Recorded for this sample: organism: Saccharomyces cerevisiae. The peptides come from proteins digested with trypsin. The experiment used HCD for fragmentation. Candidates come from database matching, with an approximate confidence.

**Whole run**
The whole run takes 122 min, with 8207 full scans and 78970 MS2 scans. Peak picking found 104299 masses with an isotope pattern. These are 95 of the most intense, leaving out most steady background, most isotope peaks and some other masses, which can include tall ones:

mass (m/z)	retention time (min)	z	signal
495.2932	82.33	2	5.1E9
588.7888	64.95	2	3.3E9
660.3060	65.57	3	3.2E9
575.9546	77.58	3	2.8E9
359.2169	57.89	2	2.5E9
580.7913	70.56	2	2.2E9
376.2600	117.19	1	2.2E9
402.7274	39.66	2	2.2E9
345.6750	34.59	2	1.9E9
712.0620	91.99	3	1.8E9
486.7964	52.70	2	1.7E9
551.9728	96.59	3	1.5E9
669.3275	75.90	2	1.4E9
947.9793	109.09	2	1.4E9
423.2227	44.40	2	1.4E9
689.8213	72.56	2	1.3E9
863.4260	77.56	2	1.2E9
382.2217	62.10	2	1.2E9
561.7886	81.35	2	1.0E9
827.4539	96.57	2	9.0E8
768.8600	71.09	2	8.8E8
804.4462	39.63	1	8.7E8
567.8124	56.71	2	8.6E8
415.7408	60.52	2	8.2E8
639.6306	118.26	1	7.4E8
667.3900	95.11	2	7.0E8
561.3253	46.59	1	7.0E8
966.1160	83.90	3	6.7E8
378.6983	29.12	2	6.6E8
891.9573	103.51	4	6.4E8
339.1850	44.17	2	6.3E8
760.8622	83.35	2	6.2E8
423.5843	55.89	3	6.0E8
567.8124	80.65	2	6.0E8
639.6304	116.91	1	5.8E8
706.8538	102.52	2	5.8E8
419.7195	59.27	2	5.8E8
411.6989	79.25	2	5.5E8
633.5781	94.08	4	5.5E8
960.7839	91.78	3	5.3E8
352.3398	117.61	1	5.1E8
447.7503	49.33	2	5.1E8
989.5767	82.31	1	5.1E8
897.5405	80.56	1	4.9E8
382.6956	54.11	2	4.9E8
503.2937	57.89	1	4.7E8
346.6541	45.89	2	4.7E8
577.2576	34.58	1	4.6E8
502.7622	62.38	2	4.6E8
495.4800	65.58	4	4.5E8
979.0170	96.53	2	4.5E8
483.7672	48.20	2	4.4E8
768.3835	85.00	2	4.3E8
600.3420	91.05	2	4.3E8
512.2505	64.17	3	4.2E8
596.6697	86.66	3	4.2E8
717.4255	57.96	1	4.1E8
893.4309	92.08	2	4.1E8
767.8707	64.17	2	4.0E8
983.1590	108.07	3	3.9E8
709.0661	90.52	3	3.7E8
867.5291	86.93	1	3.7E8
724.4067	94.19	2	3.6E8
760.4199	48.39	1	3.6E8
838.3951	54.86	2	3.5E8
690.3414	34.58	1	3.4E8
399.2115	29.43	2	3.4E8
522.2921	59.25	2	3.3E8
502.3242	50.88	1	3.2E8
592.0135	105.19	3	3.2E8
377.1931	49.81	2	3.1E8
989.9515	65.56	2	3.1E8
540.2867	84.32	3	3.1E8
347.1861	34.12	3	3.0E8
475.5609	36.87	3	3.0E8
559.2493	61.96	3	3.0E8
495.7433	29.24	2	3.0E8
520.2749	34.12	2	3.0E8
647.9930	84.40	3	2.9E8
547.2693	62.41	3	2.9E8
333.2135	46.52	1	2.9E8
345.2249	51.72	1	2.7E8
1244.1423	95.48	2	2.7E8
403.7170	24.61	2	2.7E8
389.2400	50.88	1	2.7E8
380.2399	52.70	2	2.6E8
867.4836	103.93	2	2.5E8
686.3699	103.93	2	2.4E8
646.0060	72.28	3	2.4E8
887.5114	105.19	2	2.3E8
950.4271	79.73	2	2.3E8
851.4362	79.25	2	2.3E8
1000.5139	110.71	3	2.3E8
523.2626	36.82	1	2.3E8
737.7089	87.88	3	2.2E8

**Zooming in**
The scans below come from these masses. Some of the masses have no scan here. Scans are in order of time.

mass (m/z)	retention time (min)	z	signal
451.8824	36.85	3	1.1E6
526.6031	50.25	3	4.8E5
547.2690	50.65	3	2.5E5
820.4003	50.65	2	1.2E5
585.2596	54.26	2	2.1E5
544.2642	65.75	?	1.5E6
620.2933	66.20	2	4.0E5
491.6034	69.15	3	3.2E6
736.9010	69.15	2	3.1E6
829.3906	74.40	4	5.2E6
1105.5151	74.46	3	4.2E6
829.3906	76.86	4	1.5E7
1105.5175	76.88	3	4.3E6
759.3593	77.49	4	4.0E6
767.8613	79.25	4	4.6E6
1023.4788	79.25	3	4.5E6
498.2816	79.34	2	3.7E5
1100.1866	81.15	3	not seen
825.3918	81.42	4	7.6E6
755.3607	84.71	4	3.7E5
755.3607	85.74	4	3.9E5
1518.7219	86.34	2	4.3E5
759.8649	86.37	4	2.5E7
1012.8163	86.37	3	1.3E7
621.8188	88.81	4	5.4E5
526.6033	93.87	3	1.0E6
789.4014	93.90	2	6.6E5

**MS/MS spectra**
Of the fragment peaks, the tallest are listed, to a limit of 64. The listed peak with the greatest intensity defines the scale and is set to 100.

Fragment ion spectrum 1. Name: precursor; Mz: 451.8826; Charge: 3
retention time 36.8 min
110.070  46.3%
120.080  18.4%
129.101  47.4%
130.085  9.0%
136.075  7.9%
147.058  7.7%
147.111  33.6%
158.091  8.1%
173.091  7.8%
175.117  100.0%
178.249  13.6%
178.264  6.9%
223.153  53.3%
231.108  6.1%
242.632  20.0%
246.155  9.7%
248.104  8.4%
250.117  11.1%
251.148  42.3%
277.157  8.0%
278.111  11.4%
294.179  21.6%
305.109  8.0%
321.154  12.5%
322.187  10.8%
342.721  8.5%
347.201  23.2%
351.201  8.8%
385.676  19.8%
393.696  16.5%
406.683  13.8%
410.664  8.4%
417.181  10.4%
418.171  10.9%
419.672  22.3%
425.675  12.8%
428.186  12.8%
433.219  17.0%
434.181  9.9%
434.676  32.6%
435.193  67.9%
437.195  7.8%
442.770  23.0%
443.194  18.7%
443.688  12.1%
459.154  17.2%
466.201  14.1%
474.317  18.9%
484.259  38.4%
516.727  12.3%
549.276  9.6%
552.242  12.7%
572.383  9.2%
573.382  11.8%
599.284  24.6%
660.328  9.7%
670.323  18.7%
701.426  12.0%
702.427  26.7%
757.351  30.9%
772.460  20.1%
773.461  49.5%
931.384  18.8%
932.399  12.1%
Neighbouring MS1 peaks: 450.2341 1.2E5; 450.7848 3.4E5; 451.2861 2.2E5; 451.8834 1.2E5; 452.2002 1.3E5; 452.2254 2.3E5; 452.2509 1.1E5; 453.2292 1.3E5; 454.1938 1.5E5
ID: HLATC[+71.0371]SADHTAR
Confidence: strong, 90%
What each peak is:
y1 175.117
y2 246.155
y3 347.201
y4 484.259
y4^2 242.632
y5 599.284
y6 670.323
y7 757.351
y8 931.384
y8^2 466.201
y9^2 516.727
y10^2 552.242
b2 251.148
b3 322.187
y1-17 158.091
a2 223.153
immonium H 110.070

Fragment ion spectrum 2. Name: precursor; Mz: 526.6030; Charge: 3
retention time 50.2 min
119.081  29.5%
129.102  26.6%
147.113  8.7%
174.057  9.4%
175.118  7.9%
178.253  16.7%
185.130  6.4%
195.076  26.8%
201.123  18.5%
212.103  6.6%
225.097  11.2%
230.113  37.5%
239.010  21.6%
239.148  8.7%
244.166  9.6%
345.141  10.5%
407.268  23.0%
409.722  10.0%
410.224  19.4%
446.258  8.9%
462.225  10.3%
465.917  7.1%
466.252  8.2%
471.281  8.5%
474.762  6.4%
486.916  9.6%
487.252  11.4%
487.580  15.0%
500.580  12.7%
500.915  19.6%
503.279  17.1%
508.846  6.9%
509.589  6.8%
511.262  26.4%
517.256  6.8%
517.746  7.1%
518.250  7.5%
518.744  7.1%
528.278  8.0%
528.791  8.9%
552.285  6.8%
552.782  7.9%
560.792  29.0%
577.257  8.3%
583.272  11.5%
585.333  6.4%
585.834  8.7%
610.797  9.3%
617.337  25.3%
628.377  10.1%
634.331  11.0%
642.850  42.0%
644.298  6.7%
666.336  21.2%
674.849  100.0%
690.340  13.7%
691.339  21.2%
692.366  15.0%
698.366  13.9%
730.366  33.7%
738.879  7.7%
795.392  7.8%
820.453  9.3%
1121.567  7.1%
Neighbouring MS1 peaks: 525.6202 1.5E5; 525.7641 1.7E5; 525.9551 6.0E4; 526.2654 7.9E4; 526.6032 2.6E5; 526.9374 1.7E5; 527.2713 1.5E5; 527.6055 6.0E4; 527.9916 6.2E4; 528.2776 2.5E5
ID: TQDIDNAKEM[+15.9949]LRK
Confidence: very strong, 99%
What each peak is:
y1 147.113
y7^2 446.258
y8^2 503.279
y9^2 560.792
y10^2 617.337
y11^2 674.849
y12^2 738.879
b2 230.113
b3 345.141
y1-18 129.102
y5-64 628.377
y8-64^2 471.281
y9-64^2 528.791
y9-17^2 552.285
y10-64^2 585.333
y11-64^2 642.850
y11-17^2 666.336
y12-17^2 730.366
b2-18 212.103
y9-17^2 iso1 552.782
y10-64^2 iso1 585.834

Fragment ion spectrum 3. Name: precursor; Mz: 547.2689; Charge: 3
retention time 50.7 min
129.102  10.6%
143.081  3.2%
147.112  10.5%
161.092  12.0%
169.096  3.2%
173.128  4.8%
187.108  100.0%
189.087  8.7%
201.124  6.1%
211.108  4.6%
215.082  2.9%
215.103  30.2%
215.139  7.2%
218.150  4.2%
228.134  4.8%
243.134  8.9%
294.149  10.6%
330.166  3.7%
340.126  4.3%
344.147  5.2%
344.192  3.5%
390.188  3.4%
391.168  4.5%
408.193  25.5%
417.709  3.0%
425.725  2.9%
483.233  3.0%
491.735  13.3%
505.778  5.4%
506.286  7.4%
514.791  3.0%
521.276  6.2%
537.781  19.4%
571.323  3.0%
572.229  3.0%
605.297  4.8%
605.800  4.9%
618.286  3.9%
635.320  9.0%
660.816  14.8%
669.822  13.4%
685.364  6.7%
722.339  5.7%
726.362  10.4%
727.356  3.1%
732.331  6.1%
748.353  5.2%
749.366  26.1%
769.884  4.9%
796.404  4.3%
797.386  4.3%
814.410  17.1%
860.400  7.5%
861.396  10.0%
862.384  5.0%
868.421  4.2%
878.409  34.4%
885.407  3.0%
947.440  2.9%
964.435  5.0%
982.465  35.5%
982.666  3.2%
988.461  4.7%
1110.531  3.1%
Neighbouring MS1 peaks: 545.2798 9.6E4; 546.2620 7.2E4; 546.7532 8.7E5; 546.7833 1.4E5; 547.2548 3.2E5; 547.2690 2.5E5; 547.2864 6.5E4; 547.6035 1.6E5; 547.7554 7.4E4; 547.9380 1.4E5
ID: TSIEVQPHTQENEK
Confidence: very strong, 99%
What each peak is:
y1 147.112
y6 748.353
y7 885.407
y8 982.465
y8^2 491.735
y9 1110.531
y10^2 605.297
y11^2 669.822
y12^2 726.362
y13^2 769.884
b2 189.087
y1-18 129.102
y8-18 964.435
y11-18^2 660.816
a2 161.092
int(SIE) 330.166
y10^2 iso1 605.800

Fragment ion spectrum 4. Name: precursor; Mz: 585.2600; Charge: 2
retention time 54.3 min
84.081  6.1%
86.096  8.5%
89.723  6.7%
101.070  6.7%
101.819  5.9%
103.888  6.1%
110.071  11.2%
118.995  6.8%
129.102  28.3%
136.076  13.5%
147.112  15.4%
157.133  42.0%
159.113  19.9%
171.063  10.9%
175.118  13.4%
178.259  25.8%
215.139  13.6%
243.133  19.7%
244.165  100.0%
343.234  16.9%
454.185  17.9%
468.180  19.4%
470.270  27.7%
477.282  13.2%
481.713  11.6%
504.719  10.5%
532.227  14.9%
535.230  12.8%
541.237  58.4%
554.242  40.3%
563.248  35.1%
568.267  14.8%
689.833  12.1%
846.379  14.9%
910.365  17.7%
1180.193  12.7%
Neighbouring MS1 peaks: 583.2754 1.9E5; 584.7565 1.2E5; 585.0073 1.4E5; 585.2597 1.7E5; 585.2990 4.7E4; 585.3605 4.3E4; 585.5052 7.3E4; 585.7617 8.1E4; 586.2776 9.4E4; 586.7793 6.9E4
ID: none found

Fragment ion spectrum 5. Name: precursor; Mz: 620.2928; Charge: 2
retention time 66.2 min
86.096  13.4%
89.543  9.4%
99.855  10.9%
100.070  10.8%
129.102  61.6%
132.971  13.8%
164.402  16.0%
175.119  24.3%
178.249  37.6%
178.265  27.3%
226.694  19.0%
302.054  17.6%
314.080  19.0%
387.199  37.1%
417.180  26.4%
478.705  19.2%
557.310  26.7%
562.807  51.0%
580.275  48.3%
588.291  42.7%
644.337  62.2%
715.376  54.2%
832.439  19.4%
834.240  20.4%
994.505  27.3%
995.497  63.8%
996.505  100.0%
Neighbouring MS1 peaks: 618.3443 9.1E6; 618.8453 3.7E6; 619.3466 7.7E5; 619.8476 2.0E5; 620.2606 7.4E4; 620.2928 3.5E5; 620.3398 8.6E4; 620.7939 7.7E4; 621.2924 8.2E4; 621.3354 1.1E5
ID: not identified

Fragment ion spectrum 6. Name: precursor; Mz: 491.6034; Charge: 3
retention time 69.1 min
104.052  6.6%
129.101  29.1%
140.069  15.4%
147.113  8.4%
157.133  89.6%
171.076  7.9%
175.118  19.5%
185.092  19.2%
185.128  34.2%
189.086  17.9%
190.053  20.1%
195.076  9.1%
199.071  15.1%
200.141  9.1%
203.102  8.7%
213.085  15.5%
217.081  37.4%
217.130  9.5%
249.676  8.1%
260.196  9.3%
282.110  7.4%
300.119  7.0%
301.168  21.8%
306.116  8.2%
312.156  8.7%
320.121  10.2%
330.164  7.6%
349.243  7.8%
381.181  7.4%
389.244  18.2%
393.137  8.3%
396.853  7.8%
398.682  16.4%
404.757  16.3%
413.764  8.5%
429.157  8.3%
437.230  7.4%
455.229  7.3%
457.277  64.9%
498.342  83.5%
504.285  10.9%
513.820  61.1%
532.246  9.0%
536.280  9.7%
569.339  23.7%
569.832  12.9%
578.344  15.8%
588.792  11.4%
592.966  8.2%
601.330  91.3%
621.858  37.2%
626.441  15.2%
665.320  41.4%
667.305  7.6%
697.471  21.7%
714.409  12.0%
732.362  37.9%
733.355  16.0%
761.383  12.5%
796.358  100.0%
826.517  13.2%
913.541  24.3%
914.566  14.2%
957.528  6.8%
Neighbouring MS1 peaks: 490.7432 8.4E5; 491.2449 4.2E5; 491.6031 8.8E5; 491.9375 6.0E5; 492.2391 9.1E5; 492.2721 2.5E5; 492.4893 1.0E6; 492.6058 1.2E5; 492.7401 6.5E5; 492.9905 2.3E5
ID: ETSELSEAKPLIR
Confidence: very strong, 99%
What each peak is:
y1 175.118
y4 498.342
y4^2 249.676
y5 626.441
y6 697.471
y6^2 349.243
y7 826.517
y7^2 413.764
y8 913.541
y8^2 457.277
y9^2 513.820
y10^2 578.344
y11^2 621.858
y7-18^2 404.757
y10-18^2 569.339
y10-17^2 569.832
b2-18 213.085
b3-18 300.119
b4-18 429.157
a2 203.102
Further peaks fit a co-eluting peptide: ALMEM[+15.9949]ELK (2+, m/z 490.74): y1 147.113, b2 185.128, y2 260.196, y3 389.244, y4 536.280, y5 665.320, y6 796.358

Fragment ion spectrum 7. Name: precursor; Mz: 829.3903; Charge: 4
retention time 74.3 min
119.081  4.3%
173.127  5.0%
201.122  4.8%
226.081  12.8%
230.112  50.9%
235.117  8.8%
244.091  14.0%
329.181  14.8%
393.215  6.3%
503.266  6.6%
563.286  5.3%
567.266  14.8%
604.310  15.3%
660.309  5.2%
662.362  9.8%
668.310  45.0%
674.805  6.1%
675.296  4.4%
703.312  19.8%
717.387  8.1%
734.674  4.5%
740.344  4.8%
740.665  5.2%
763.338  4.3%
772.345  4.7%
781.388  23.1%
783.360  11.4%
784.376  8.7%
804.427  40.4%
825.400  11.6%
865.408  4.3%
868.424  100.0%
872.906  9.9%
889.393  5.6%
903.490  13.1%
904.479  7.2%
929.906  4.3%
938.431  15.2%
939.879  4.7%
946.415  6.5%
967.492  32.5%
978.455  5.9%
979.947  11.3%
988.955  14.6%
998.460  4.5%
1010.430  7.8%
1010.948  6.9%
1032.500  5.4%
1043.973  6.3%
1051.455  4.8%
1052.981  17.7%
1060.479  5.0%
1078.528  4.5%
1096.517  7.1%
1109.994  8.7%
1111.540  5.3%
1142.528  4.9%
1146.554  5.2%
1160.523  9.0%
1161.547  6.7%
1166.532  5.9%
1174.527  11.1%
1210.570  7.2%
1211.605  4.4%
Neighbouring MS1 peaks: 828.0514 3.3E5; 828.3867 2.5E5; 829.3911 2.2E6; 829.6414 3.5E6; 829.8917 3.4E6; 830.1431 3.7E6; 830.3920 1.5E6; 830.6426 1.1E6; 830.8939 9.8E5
ID: TQVPHVYTM[+15.9949]SPTKEEMTQNEVSITC[+71.0371]M[+15.9949]VK
Confidence: strong, 90%
What each peak is:
y3 393.215
y4 567.266
y5 668.310
y6 781.388
y7 868.424
y8 967.492
y9 1096.517
y10 1210.570
b2 230.112
b3 329.181
b5 563.286
b6 662.362
b10 1160.523
b15^2 872.906
b16^2 938.431
b17^2 988.955
b18^2 1052.981
b19^2 1109.994
b19^3 740.344
b20^2 1174.527
b20^3 783.360
y4-64 503.266
y5-64 604.310
y7-64 804.427
y8-64 903.490
y9-18 1078.528
b10-18 1142.528
b16-17^2 929.906
b17-18^2 979.947
b18-18^2 1043.973
int(SI-28) 173.127
int(SI) 201.122
int(NE-18) 226.081
int(PH) 235.117
int(NE) 244.091

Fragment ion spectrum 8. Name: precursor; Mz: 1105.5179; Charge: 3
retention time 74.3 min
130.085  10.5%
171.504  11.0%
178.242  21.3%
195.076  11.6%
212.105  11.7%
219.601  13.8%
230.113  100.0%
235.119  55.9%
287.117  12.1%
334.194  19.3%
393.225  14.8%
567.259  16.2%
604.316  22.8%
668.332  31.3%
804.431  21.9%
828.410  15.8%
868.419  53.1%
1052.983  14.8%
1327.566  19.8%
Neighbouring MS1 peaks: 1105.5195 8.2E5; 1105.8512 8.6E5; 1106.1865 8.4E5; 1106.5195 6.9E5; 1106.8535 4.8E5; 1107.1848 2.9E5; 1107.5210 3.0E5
ID: TQVPHVYTM[+15.9949]SPTKEEMTQNEVSITC[+71.0371]M[+15.9949]VK
Confidence: very weak, 30%
Close rivals: TQVPHVYTMSPTKEEM[+15.9949]TQNEVSITC[+71.0371]M[+15.9949]VK (very weak, 30%)
Localization is not certain.
What each peak is (top candidate):
y4 567.259
y7 868.419
b2 230.113
b18^2 1052.983
y1-17 130.085
y5-64 604.316
y7-64 804.431
b2-18 212.105
int(PH) 235.119

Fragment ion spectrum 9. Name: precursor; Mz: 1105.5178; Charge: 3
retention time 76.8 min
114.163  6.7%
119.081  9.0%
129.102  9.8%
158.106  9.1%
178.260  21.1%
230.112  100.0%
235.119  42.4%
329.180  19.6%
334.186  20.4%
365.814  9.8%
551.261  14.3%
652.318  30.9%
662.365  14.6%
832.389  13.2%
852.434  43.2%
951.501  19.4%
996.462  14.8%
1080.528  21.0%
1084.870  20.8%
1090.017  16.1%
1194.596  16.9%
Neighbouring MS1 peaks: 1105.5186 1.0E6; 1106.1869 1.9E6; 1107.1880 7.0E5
The same neutral mass as scan 7, in a different charge state, but 2 min later. A modification may sit on another residue here, which would move the fragments between the two sites. Shared peaks include scan 7's b2, b3 and b6.
ID: TQVPHVYTM[+15.9949]SPTKEEM[+15.9949]TQNEVSITC[+71.0371]MVK
Confidence: strong, 90%
What each peak is:
y4 551.261
y5 652.318
y7 852.434
y8 951.501
y9 1080.528
y10 1194.596
b2 230.112
b3 329.180
b6 662.365
y1-18 129.102
int(PH) 235.119
int(VPH) 334.186

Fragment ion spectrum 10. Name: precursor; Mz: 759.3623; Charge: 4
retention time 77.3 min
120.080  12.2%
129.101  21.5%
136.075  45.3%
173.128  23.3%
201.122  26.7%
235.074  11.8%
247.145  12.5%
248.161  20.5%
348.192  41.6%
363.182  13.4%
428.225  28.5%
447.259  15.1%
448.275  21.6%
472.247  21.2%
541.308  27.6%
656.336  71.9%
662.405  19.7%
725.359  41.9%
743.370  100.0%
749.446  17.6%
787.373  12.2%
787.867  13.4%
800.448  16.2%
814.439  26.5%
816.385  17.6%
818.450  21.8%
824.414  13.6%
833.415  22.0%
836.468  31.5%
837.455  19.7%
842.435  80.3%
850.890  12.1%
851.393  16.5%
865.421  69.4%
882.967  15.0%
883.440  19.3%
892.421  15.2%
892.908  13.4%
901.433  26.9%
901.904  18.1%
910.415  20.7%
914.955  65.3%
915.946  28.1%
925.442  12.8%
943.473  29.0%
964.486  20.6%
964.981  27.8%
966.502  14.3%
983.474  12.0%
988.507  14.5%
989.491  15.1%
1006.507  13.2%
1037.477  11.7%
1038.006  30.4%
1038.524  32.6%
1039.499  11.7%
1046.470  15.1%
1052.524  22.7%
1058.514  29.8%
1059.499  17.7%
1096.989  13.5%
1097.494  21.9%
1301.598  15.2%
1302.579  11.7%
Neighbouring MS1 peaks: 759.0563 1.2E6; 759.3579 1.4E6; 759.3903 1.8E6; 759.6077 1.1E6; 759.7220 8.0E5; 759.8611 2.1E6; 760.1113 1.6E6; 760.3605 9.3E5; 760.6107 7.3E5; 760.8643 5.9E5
ID: RDGVLDSVTDQDSKDSTYS[-18.0106]M[+15.9949]SSTLSLTK
Confidence: weak, 40%
Close rivals: RDGVLDSVTDQDSKDSTYSM[+15.9949]S[-18.0106]STLSLTK (very weak, 35%); RDGVLDSVTDQDSKDSTYSM[+15.9949]SS[-18.0106]TLSLTK (very weak, 5%)
Localization is not certain.
What each peak is (top candidate):
y2 248.161
y4 448.275
y6 662.405
y7 749.446
y8 836.468
y10 1052.524
y19^2 1046.470
y20^2 1096.989
b4 428.225
b5 541.308
b6 656.336
b7 743.370
b8 842.435
b9 943.473
b9^2 472.247
b10 1058.514
b12 1301.598
b15^2 816.385
b17^2 910.415
y1-18 129.101
y8-18 818.450
y19-18^2 1037.477
b7-18 725.359
b7-18^2 363.182
b8-18 824.414
b16-18^2 850.890
b16-17^2 851.393
b17-17^2 901.904
a8 814.439
int(VT-28) 173.128
int(VT) 201.122
int(M[+15.9949]S) 235.074
immonium Y 136.075
y20^2 iso1 1097.494

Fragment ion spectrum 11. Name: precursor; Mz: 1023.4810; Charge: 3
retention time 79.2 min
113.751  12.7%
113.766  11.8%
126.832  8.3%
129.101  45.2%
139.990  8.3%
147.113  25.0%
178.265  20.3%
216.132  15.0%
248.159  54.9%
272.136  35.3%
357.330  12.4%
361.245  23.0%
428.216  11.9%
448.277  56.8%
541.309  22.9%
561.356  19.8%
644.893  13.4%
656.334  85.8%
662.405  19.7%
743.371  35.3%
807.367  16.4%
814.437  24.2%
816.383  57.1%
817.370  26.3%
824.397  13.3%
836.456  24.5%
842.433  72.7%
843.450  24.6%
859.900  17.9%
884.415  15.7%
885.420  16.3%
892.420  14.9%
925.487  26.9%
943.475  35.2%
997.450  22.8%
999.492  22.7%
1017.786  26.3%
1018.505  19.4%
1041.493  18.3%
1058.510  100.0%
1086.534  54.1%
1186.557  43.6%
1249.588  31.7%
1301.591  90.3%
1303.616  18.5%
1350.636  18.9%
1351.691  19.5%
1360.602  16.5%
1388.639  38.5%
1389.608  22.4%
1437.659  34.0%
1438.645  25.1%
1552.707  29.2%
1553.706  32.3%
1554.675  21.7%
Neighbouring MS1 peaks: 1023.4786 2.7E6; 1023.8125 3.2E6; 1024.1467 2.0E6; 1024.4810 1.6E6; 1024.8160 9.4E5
ID: RDGVLDSVTDQDSKDSTYSM[+31.9898]SSTLSLTK
Confidence: strong, 85%
What each peak is:
y1 147.113
y2 248.159
y3 361.245
y4 448.277
y5 561.356
y6 662.405
y8 836.456
y9 999.492
y10 1086.534
y11 1249.588
y12 1350.636
y13 1437.659
y14 1552.707
y16^2 884.415
b2 272.136
b5 541.309
b6 656.334
b7 743.371
b8 842.433
b9 943.475
b10 1058.510
b11 1186.557
b12 1301.591
b13 1388.639
b15^2 816.383
b16^2 859.900
y1-18 129.101
y4-17^2 216.132
y18-17^2 997.450
b9-18 925.487
b10-17 1041.493
b15-18^2 807.367
a8 814.437
p-17^3 1017.786
y14 iso1 1553.706

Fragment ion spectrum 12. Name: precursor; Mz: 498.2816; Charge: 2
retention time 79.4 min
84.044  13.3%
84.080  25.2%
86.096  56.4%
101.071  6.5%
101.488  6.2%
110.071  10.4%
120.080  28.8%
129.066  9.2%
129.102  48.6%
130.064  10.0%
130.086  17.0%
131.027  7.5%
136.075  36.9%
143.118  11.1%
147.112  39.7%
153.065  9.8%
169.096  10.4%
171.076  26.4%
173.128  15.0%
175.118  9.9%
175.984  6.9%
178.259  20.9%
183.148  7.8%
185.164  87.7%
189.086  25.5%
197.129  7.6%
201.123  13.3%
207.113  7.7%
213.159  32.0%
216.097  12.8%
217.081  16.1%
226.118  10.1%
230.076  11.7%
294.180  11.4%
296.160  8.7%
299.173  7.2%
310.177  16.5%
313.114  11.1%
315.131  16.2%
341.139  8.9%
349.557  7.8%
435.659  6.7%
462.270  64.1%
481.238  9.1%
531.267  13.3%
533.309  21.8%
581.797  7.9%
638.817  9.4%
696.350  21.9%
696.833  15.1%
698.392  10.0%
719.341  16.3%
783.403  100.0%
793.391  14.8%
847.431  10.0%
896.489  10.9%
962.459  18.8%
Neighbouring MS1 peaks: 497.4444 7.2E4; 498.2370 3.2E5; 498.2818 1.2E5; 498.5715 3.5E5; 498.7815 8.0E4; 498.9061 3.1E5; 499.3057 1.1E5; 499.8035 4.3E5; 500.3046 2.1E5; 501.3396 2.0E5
ID: VLSYAPAFK
Confidence: very strong, 99%
What each peak is:
y1 147.112
y2 294.180
y4 462.270
y5 533.309
y7 783.403
y8 896.489
b2 213.159
y1-18 129.102
y1-17 130.086
a2 185.164
int(AP) 169.096
int(LS-28) 173.128
int(LS) 201.123
immonium K-17 84.080
immonium L/I 86.096
immonium F 120.080
immonium Y 136.075

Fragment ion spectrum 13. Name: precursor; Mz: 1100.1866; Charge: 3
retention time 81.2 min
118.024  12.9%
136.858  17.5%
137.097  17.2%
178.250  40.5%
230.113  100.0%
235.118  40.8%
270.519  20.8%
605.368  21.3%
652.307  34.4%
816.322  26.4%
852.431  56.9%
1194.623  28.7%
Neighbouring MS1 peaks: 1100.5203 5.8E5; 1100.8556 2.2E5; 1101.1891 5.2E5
ID: TQVPHVYTM[+15.9949]SPTKEEMTQNEVSITC[+71.0371]MVK
Confidence: very weak, 30%
Close rivals: TQVPHVYTMSPTKEEM[+15.9949]TQNEVSITC[+71.0371]MVK (very weak, 30%)
Localization is not certain.
What each peak is (top candidate):
y5 652.307
y7 852.431
b2 230.113
int(PH) 235.118

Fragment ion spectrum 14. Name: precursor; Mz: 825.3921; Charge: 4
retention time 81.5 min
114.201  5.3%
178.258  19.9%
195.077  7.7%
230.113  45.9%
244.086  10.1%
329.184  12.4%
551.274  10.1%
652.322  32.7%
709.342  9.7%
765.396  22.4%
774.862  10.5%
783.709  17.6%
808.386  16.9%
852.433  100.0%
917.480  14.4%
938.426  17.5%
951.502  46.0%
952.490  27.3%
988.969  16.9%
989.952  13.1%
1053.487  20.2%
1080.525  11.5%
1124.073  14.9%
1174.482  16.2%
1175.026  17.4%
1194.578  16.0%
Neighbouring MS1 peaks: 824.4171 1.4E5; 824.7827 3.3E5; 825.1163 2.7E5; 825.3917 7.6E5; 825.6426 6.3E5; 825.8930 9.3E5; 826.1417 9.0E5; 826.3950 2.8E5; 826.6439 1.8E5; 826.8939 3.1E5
Against scan 9, the neutral mass is about 15.99 Da lighter. The peaks in common include that scan's b2, b3, y4, y5, y7, y8, y9 and y10.
ID: TQVPHVYTM[+15.9949]SPTKEEMTQNEVSITC[+71.0371]MVK
Confidence: moderate, 65%
Close rivals: TQVPHVYTMSPTKEEM[+15.9949]TQNEVSITC[+71.0371]MVK (very weak, 20%)
Localization is not certain.
What each peak is (top candidate):
y4 551.274
y5 652.322
y6 765.396
y7 852.433
y8 951.502
y9 1080.525
y10 1194.578
b2 230.113
b3 329.184
b14^2 808.386
b16^2 938.426
b17^2 988.969

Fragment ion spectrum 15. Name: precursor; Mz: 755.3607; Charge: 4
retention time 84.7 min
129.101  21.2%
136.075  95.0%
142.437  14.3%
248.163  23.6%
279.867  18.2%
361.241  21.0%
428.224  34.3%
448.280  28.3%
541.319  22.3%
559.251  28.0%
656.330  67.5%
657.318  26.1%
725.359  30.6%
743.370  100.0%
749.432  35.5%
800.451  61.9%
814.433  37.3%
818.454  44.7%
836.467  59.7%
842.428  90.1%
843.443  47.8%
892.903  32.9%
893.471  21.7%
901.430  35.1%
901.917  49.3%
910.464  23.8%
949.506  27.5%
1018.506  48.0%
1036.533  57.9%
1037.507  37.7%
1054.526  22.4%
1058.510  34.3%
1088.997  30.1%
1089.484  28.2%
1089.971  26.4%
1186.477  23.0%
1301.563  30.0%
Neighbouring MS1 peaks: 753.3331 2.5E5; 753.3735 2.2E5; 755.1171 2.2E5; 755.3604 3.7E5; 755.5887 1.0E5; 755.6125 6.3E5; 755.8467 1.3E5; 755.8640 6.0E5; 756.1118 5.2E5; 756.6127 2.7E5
ID: no confident match

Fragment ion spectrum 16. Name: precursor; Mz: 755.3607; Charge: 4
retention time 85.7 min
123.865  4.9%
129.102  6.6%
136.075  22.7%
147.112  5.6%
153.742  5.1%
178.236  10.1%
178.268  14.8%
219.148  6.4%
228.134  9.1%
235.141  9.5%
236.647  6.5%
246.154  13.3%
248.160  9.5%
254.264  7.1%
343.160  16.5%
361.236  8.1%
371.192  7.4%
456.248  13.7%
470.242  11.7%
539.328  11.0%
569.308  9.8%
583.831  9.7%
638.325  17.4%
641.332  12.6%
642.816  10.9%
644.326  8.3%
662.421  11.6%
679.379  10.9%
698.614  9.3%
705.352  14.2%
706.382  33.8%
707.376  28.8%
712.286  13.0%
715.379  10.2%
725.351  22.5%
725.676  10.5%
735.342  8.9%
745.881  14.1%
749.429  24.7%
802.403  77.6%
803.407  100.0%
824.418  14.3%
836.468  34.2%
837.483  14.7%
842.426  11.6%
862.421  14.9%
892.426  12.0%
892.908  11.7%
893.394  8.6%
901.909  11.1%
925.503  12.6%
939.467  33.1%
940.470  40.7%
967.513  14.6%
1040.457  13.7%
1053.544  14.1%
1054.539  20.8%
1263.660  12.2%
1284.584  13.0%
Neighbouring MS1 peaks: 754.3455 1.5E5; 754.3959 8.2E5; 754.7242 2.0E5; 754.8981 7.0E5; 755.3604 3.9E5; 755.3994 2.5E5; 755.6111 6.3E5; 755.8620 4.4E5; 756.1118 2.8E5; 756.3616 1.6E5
ID: RD[-18.0106]GVLDSVTDQDSKDSTYSMSSTLSLTK
Confidence: very weak, 15%
Close rivals: RDGVLD[-18.0106]SVTDQDSKDSTYSMSSTLSLTK (very weak, 15%)
Localization is not certain.
What each peak is (top candidate):
y1 147.112
y2 248.160
y6 662.421
y7 749.429
y8 836.468
y9 967.513
y10 1054.539
b6 638.325
b7 725.351
b8 824.418
y1-18 129.102
b17-18^2 892.426
b17-17^2 892.908
immonium Y 136.075

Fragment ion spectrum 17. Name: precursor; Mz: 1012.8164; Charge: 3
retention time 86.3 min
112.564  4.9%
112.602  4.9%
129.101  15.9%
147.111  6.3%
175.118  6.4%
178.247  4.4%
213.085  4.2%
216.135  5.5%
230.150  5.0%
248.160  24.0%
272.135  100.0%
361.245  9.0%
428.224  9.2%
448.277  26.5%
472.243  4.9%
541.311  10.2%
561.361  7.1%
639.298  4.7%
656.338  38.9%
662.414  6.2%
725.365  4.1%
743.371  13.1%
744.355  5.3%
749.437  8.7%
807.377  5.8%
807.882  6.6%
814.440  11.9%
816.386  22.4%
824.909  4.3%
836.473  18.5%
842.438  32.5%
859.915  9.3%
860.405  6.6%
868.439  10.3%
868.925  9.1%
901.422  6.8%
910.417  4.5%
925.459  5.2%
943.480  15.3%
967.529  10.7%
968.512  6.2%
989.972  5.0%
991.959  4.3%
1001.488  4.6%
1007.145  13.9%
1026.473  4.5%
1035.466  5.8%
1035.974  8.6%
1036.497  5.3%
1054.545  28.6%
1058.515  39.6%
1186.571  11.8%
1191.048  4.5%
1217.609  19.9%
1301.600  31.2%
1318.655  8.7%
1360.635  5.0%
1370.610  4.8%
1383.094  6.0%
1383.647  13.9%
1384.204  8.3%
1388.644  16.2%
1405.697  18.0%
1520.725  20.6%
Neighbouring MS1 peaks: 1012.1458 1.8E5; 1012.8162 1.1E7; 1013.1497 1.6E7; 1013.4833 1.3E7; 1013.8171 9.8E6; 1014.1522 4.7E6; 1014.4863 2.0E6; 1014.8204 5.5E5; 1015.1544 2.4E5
Compared with scan 11, this peptide measures about 31.99 Da lighter. Shared peaks include that scan's b15^2, y1, y2, y3, y4, y5, y6 and y8. Shifted by that mass, divided by the ion's charge: that scan's y10 to 1054.545, y11 to 1217.609, y12 to 1318.655, y14 to 1520.725, y16^2 to 868.439.
ID: RDGVLDSVTDQDSKDSTYSMSSTLSLTK
Confidence: very strong, 99%
What each peak is:
y1 147.111
y2 248.160
y3 361.245
y4 448.277
y5 561.361
y6 662.414
y7 749.437
y8 836.473
y9 967.529
y10 1054.545
y11 1217.609
y12 1318.655
y13 1405.697
y14 1520.725
y15^2 824.909
y16^2 868.439
y18^2 989.972
y22^2 1191.048
b2 272.135
b4 428.224
b5 541.311
b6 656.338
b7 743.371
b8 842.438
b9 943.480
b9^2 472.243
b10 1058.515
b11 1186.571
b12 1301.600
b13 1388.644
b15^2 816.386
b17^2 910.417
b18^2 991.959
b19^2 1035.466
y1-18 129.101
y2-18 230.150
y16-17^2 859.915
b6-17 639.298
b7-18 725.365
b9-18 925.459
b13-18 1370.610
b15-18^2 807.377
b17-18^2 901.422
b19-18^2 1026.473
a8 814.440
a13 1360.635
p-17^3 1007.145
int(SK) 216.135
b15-18^2 iso1 807.882
b19^2 iso1 1035.974

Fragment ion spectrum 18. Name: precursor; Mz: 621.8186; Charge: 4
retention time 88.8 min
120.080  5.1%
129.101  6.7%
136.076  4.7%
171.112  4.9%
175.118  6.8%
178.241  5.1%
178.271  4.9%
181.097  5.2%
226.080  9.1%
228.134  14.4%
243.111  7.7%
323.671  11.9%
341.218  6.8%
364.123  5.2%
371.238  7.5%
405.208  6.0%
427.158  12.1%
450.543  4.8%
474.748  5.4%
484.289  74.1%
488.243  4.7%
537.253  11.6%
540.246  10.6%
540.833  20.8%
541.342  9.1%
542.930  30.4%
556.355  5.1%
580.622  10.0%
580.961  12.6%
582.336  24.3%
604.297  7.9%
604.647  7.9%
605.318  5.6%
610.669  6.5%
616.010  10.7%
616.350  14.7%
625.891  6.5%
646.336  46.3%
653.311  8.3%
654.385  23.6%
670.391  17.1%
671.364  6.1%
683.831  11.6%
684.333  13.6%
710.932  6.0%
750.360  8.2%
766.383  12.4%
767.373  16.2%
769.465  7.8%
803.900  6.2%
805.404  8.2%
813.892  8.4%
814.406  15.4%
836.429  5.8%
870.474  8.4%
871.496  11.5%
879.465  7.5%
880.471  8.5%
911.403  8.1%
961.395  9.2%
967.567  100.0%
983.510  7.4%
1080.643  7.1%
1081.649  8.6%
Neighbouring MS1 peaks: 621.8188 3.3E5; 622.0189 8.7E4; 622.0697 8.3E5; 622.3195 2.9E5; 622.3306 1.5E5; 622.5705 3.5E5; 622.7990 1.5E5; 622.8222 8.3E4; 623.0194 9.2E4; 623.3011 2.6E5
ID: KGDTIWIHDYHLM[+15.9949]LVPQM[+15.9949]VR
Confidence: strong, 90%
What each peak is:
y1 175.118
y5 646.336
y5^2 323.671
y12^2 767.373
b11^2 683.831
b13^2 813.892
b13^3 542.930
b14^3 580.622
y5-64 582.336
b6-17 684.333
immonium Y 136.076
b14^3 iso1 580.961

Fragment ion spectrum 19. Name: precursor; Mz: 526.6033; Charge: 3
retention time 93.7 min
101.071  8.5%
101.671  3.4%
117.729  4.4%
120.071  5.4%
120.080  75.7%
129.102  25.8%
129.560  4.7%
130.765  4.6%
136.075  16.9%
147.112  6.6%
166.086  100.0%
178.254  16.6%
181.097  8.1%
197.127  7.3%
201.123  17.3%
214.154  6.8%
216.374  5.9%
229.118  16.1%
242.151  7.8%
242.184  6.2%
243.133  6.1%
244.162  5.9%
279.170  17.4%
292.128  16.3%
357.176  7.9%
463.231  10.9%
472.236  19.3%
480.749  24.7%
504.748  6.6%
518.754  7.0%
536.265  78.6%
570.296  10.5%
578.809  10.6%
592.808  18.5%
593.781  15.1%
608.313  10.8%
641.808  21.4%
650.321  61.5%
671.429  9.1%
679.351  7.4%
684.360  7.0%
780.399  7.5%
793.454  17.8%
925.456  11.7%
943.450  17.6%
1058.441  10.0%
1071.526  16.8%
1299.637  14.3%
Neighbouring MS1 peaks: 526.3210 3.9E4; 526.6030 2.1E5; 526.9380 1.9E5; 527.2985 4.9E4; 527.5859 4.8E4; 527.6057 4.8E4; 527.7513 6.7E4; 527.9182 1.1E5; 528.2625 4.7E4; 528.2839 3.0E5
ID: LKDNHATYQLDLF
Confidence: very strong, 99%
What each peak is:
y1 166.086
y2 279.170
b2 242.184
b5 608.313
b6 679.351
b7 780.399
b8 943.450
b8^2 472.236
b9 1071.526
b9^2 536.265
b10^2 592.808
b11 1299.637
b11^2 650.321
b8-18 925.456
b8-18^2 463.231
b11-17^2 641.808
int(LD-28) 201.123
int(QL-28) 214.154
int(LD) 229.118
int(QL) 242.151
int(YQ) 292.128
int(QLD) 357.176
immonium Q 101.071
immonium F 120.080
immonium Y 136.075

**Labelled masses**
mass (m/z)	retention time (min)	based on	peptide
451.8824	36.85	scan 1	HLATC[+71.0371]SADHTAR
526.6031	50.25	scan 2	TQDIDNAKEM[+15.9949]LRK
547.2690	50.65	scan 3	TSIEVQPHTQENEK
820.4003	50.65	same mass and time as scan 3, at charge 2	TSIEVQPHTQENEK
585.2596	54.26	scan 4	not assigned
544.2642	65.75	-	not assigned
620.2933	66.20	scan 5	not assigned
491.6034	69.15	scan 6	ETSELSEAKPLIR
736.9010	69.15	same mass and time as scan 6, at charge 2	ETSELSEAKPLIR
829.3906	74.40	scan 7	TQVPHVYTM[+15.9949]SPTKEEMTQNEVSITC[+71.0371]M[+15.9949]VK
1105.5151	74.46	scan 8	TQVPHVYTM[+15.9949]SPTKEEMTQNEVSITC[+71.0371]M[+15.9949]VK (only a guess)
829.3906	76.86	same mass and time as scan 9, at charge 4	TQVPHVYTM[+15.9949]SPTKEEM[+15.9949]TQNEVSITC[+71.0371]MVK
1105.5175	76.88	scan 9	TQVPHVYTM[+15.9949]SPTKEEM[+15.9949]TQNEVSITC[+71.0371]MVK
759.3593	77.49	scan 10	RDGVLDSVTDQDSKDSTYS[-18.0106]M[+15.9949]SSTLSLTK (only a guess)
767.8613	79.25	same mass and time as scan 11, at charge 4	RDGVLDSVTDQDSKDSTYSM[+31.9898]SSTLSLTK
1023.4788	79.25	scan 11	RDGVLDSVTDQDSKDSTYSM[+31.9898]SSTLSLTK
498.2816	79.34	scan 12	VLSYAPAFK
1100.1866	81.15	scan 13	TQVPHVYTM[+15.9949]SPTKEEMTQNEVSITC[+71.0371]MVK (only a guess)
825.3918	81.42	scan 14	TQVPHVYTM[+15.9949]SPTKEEMTQNEVSITC[+71.0371]MVK (site uncertain)
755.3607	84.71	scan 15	not assigned
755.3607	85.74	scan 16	RD[-18.0106]GVLDSVTDQDSKDSTYSMSSTLSLTK (only a guess)
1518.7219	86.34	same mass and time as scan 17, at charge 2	RDGVLDSVTDQDSKDSTYSMSSTLSLTK
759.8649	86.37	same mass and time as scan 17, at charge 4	RDGVLDSVTDQDSKDSTYSMSSTLSLTK
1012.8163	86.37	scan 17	RDGVLDSVTDQDSKDSTYSMSSTLSLTK
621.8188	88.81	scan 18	KGDTIWIHDYHLM[+15.9949]LVPQM[+15.9949]VR
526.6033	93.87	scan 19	LKDNHATYQLDLF
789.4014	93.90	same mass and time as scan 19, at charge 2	LKDNHATYQLDLF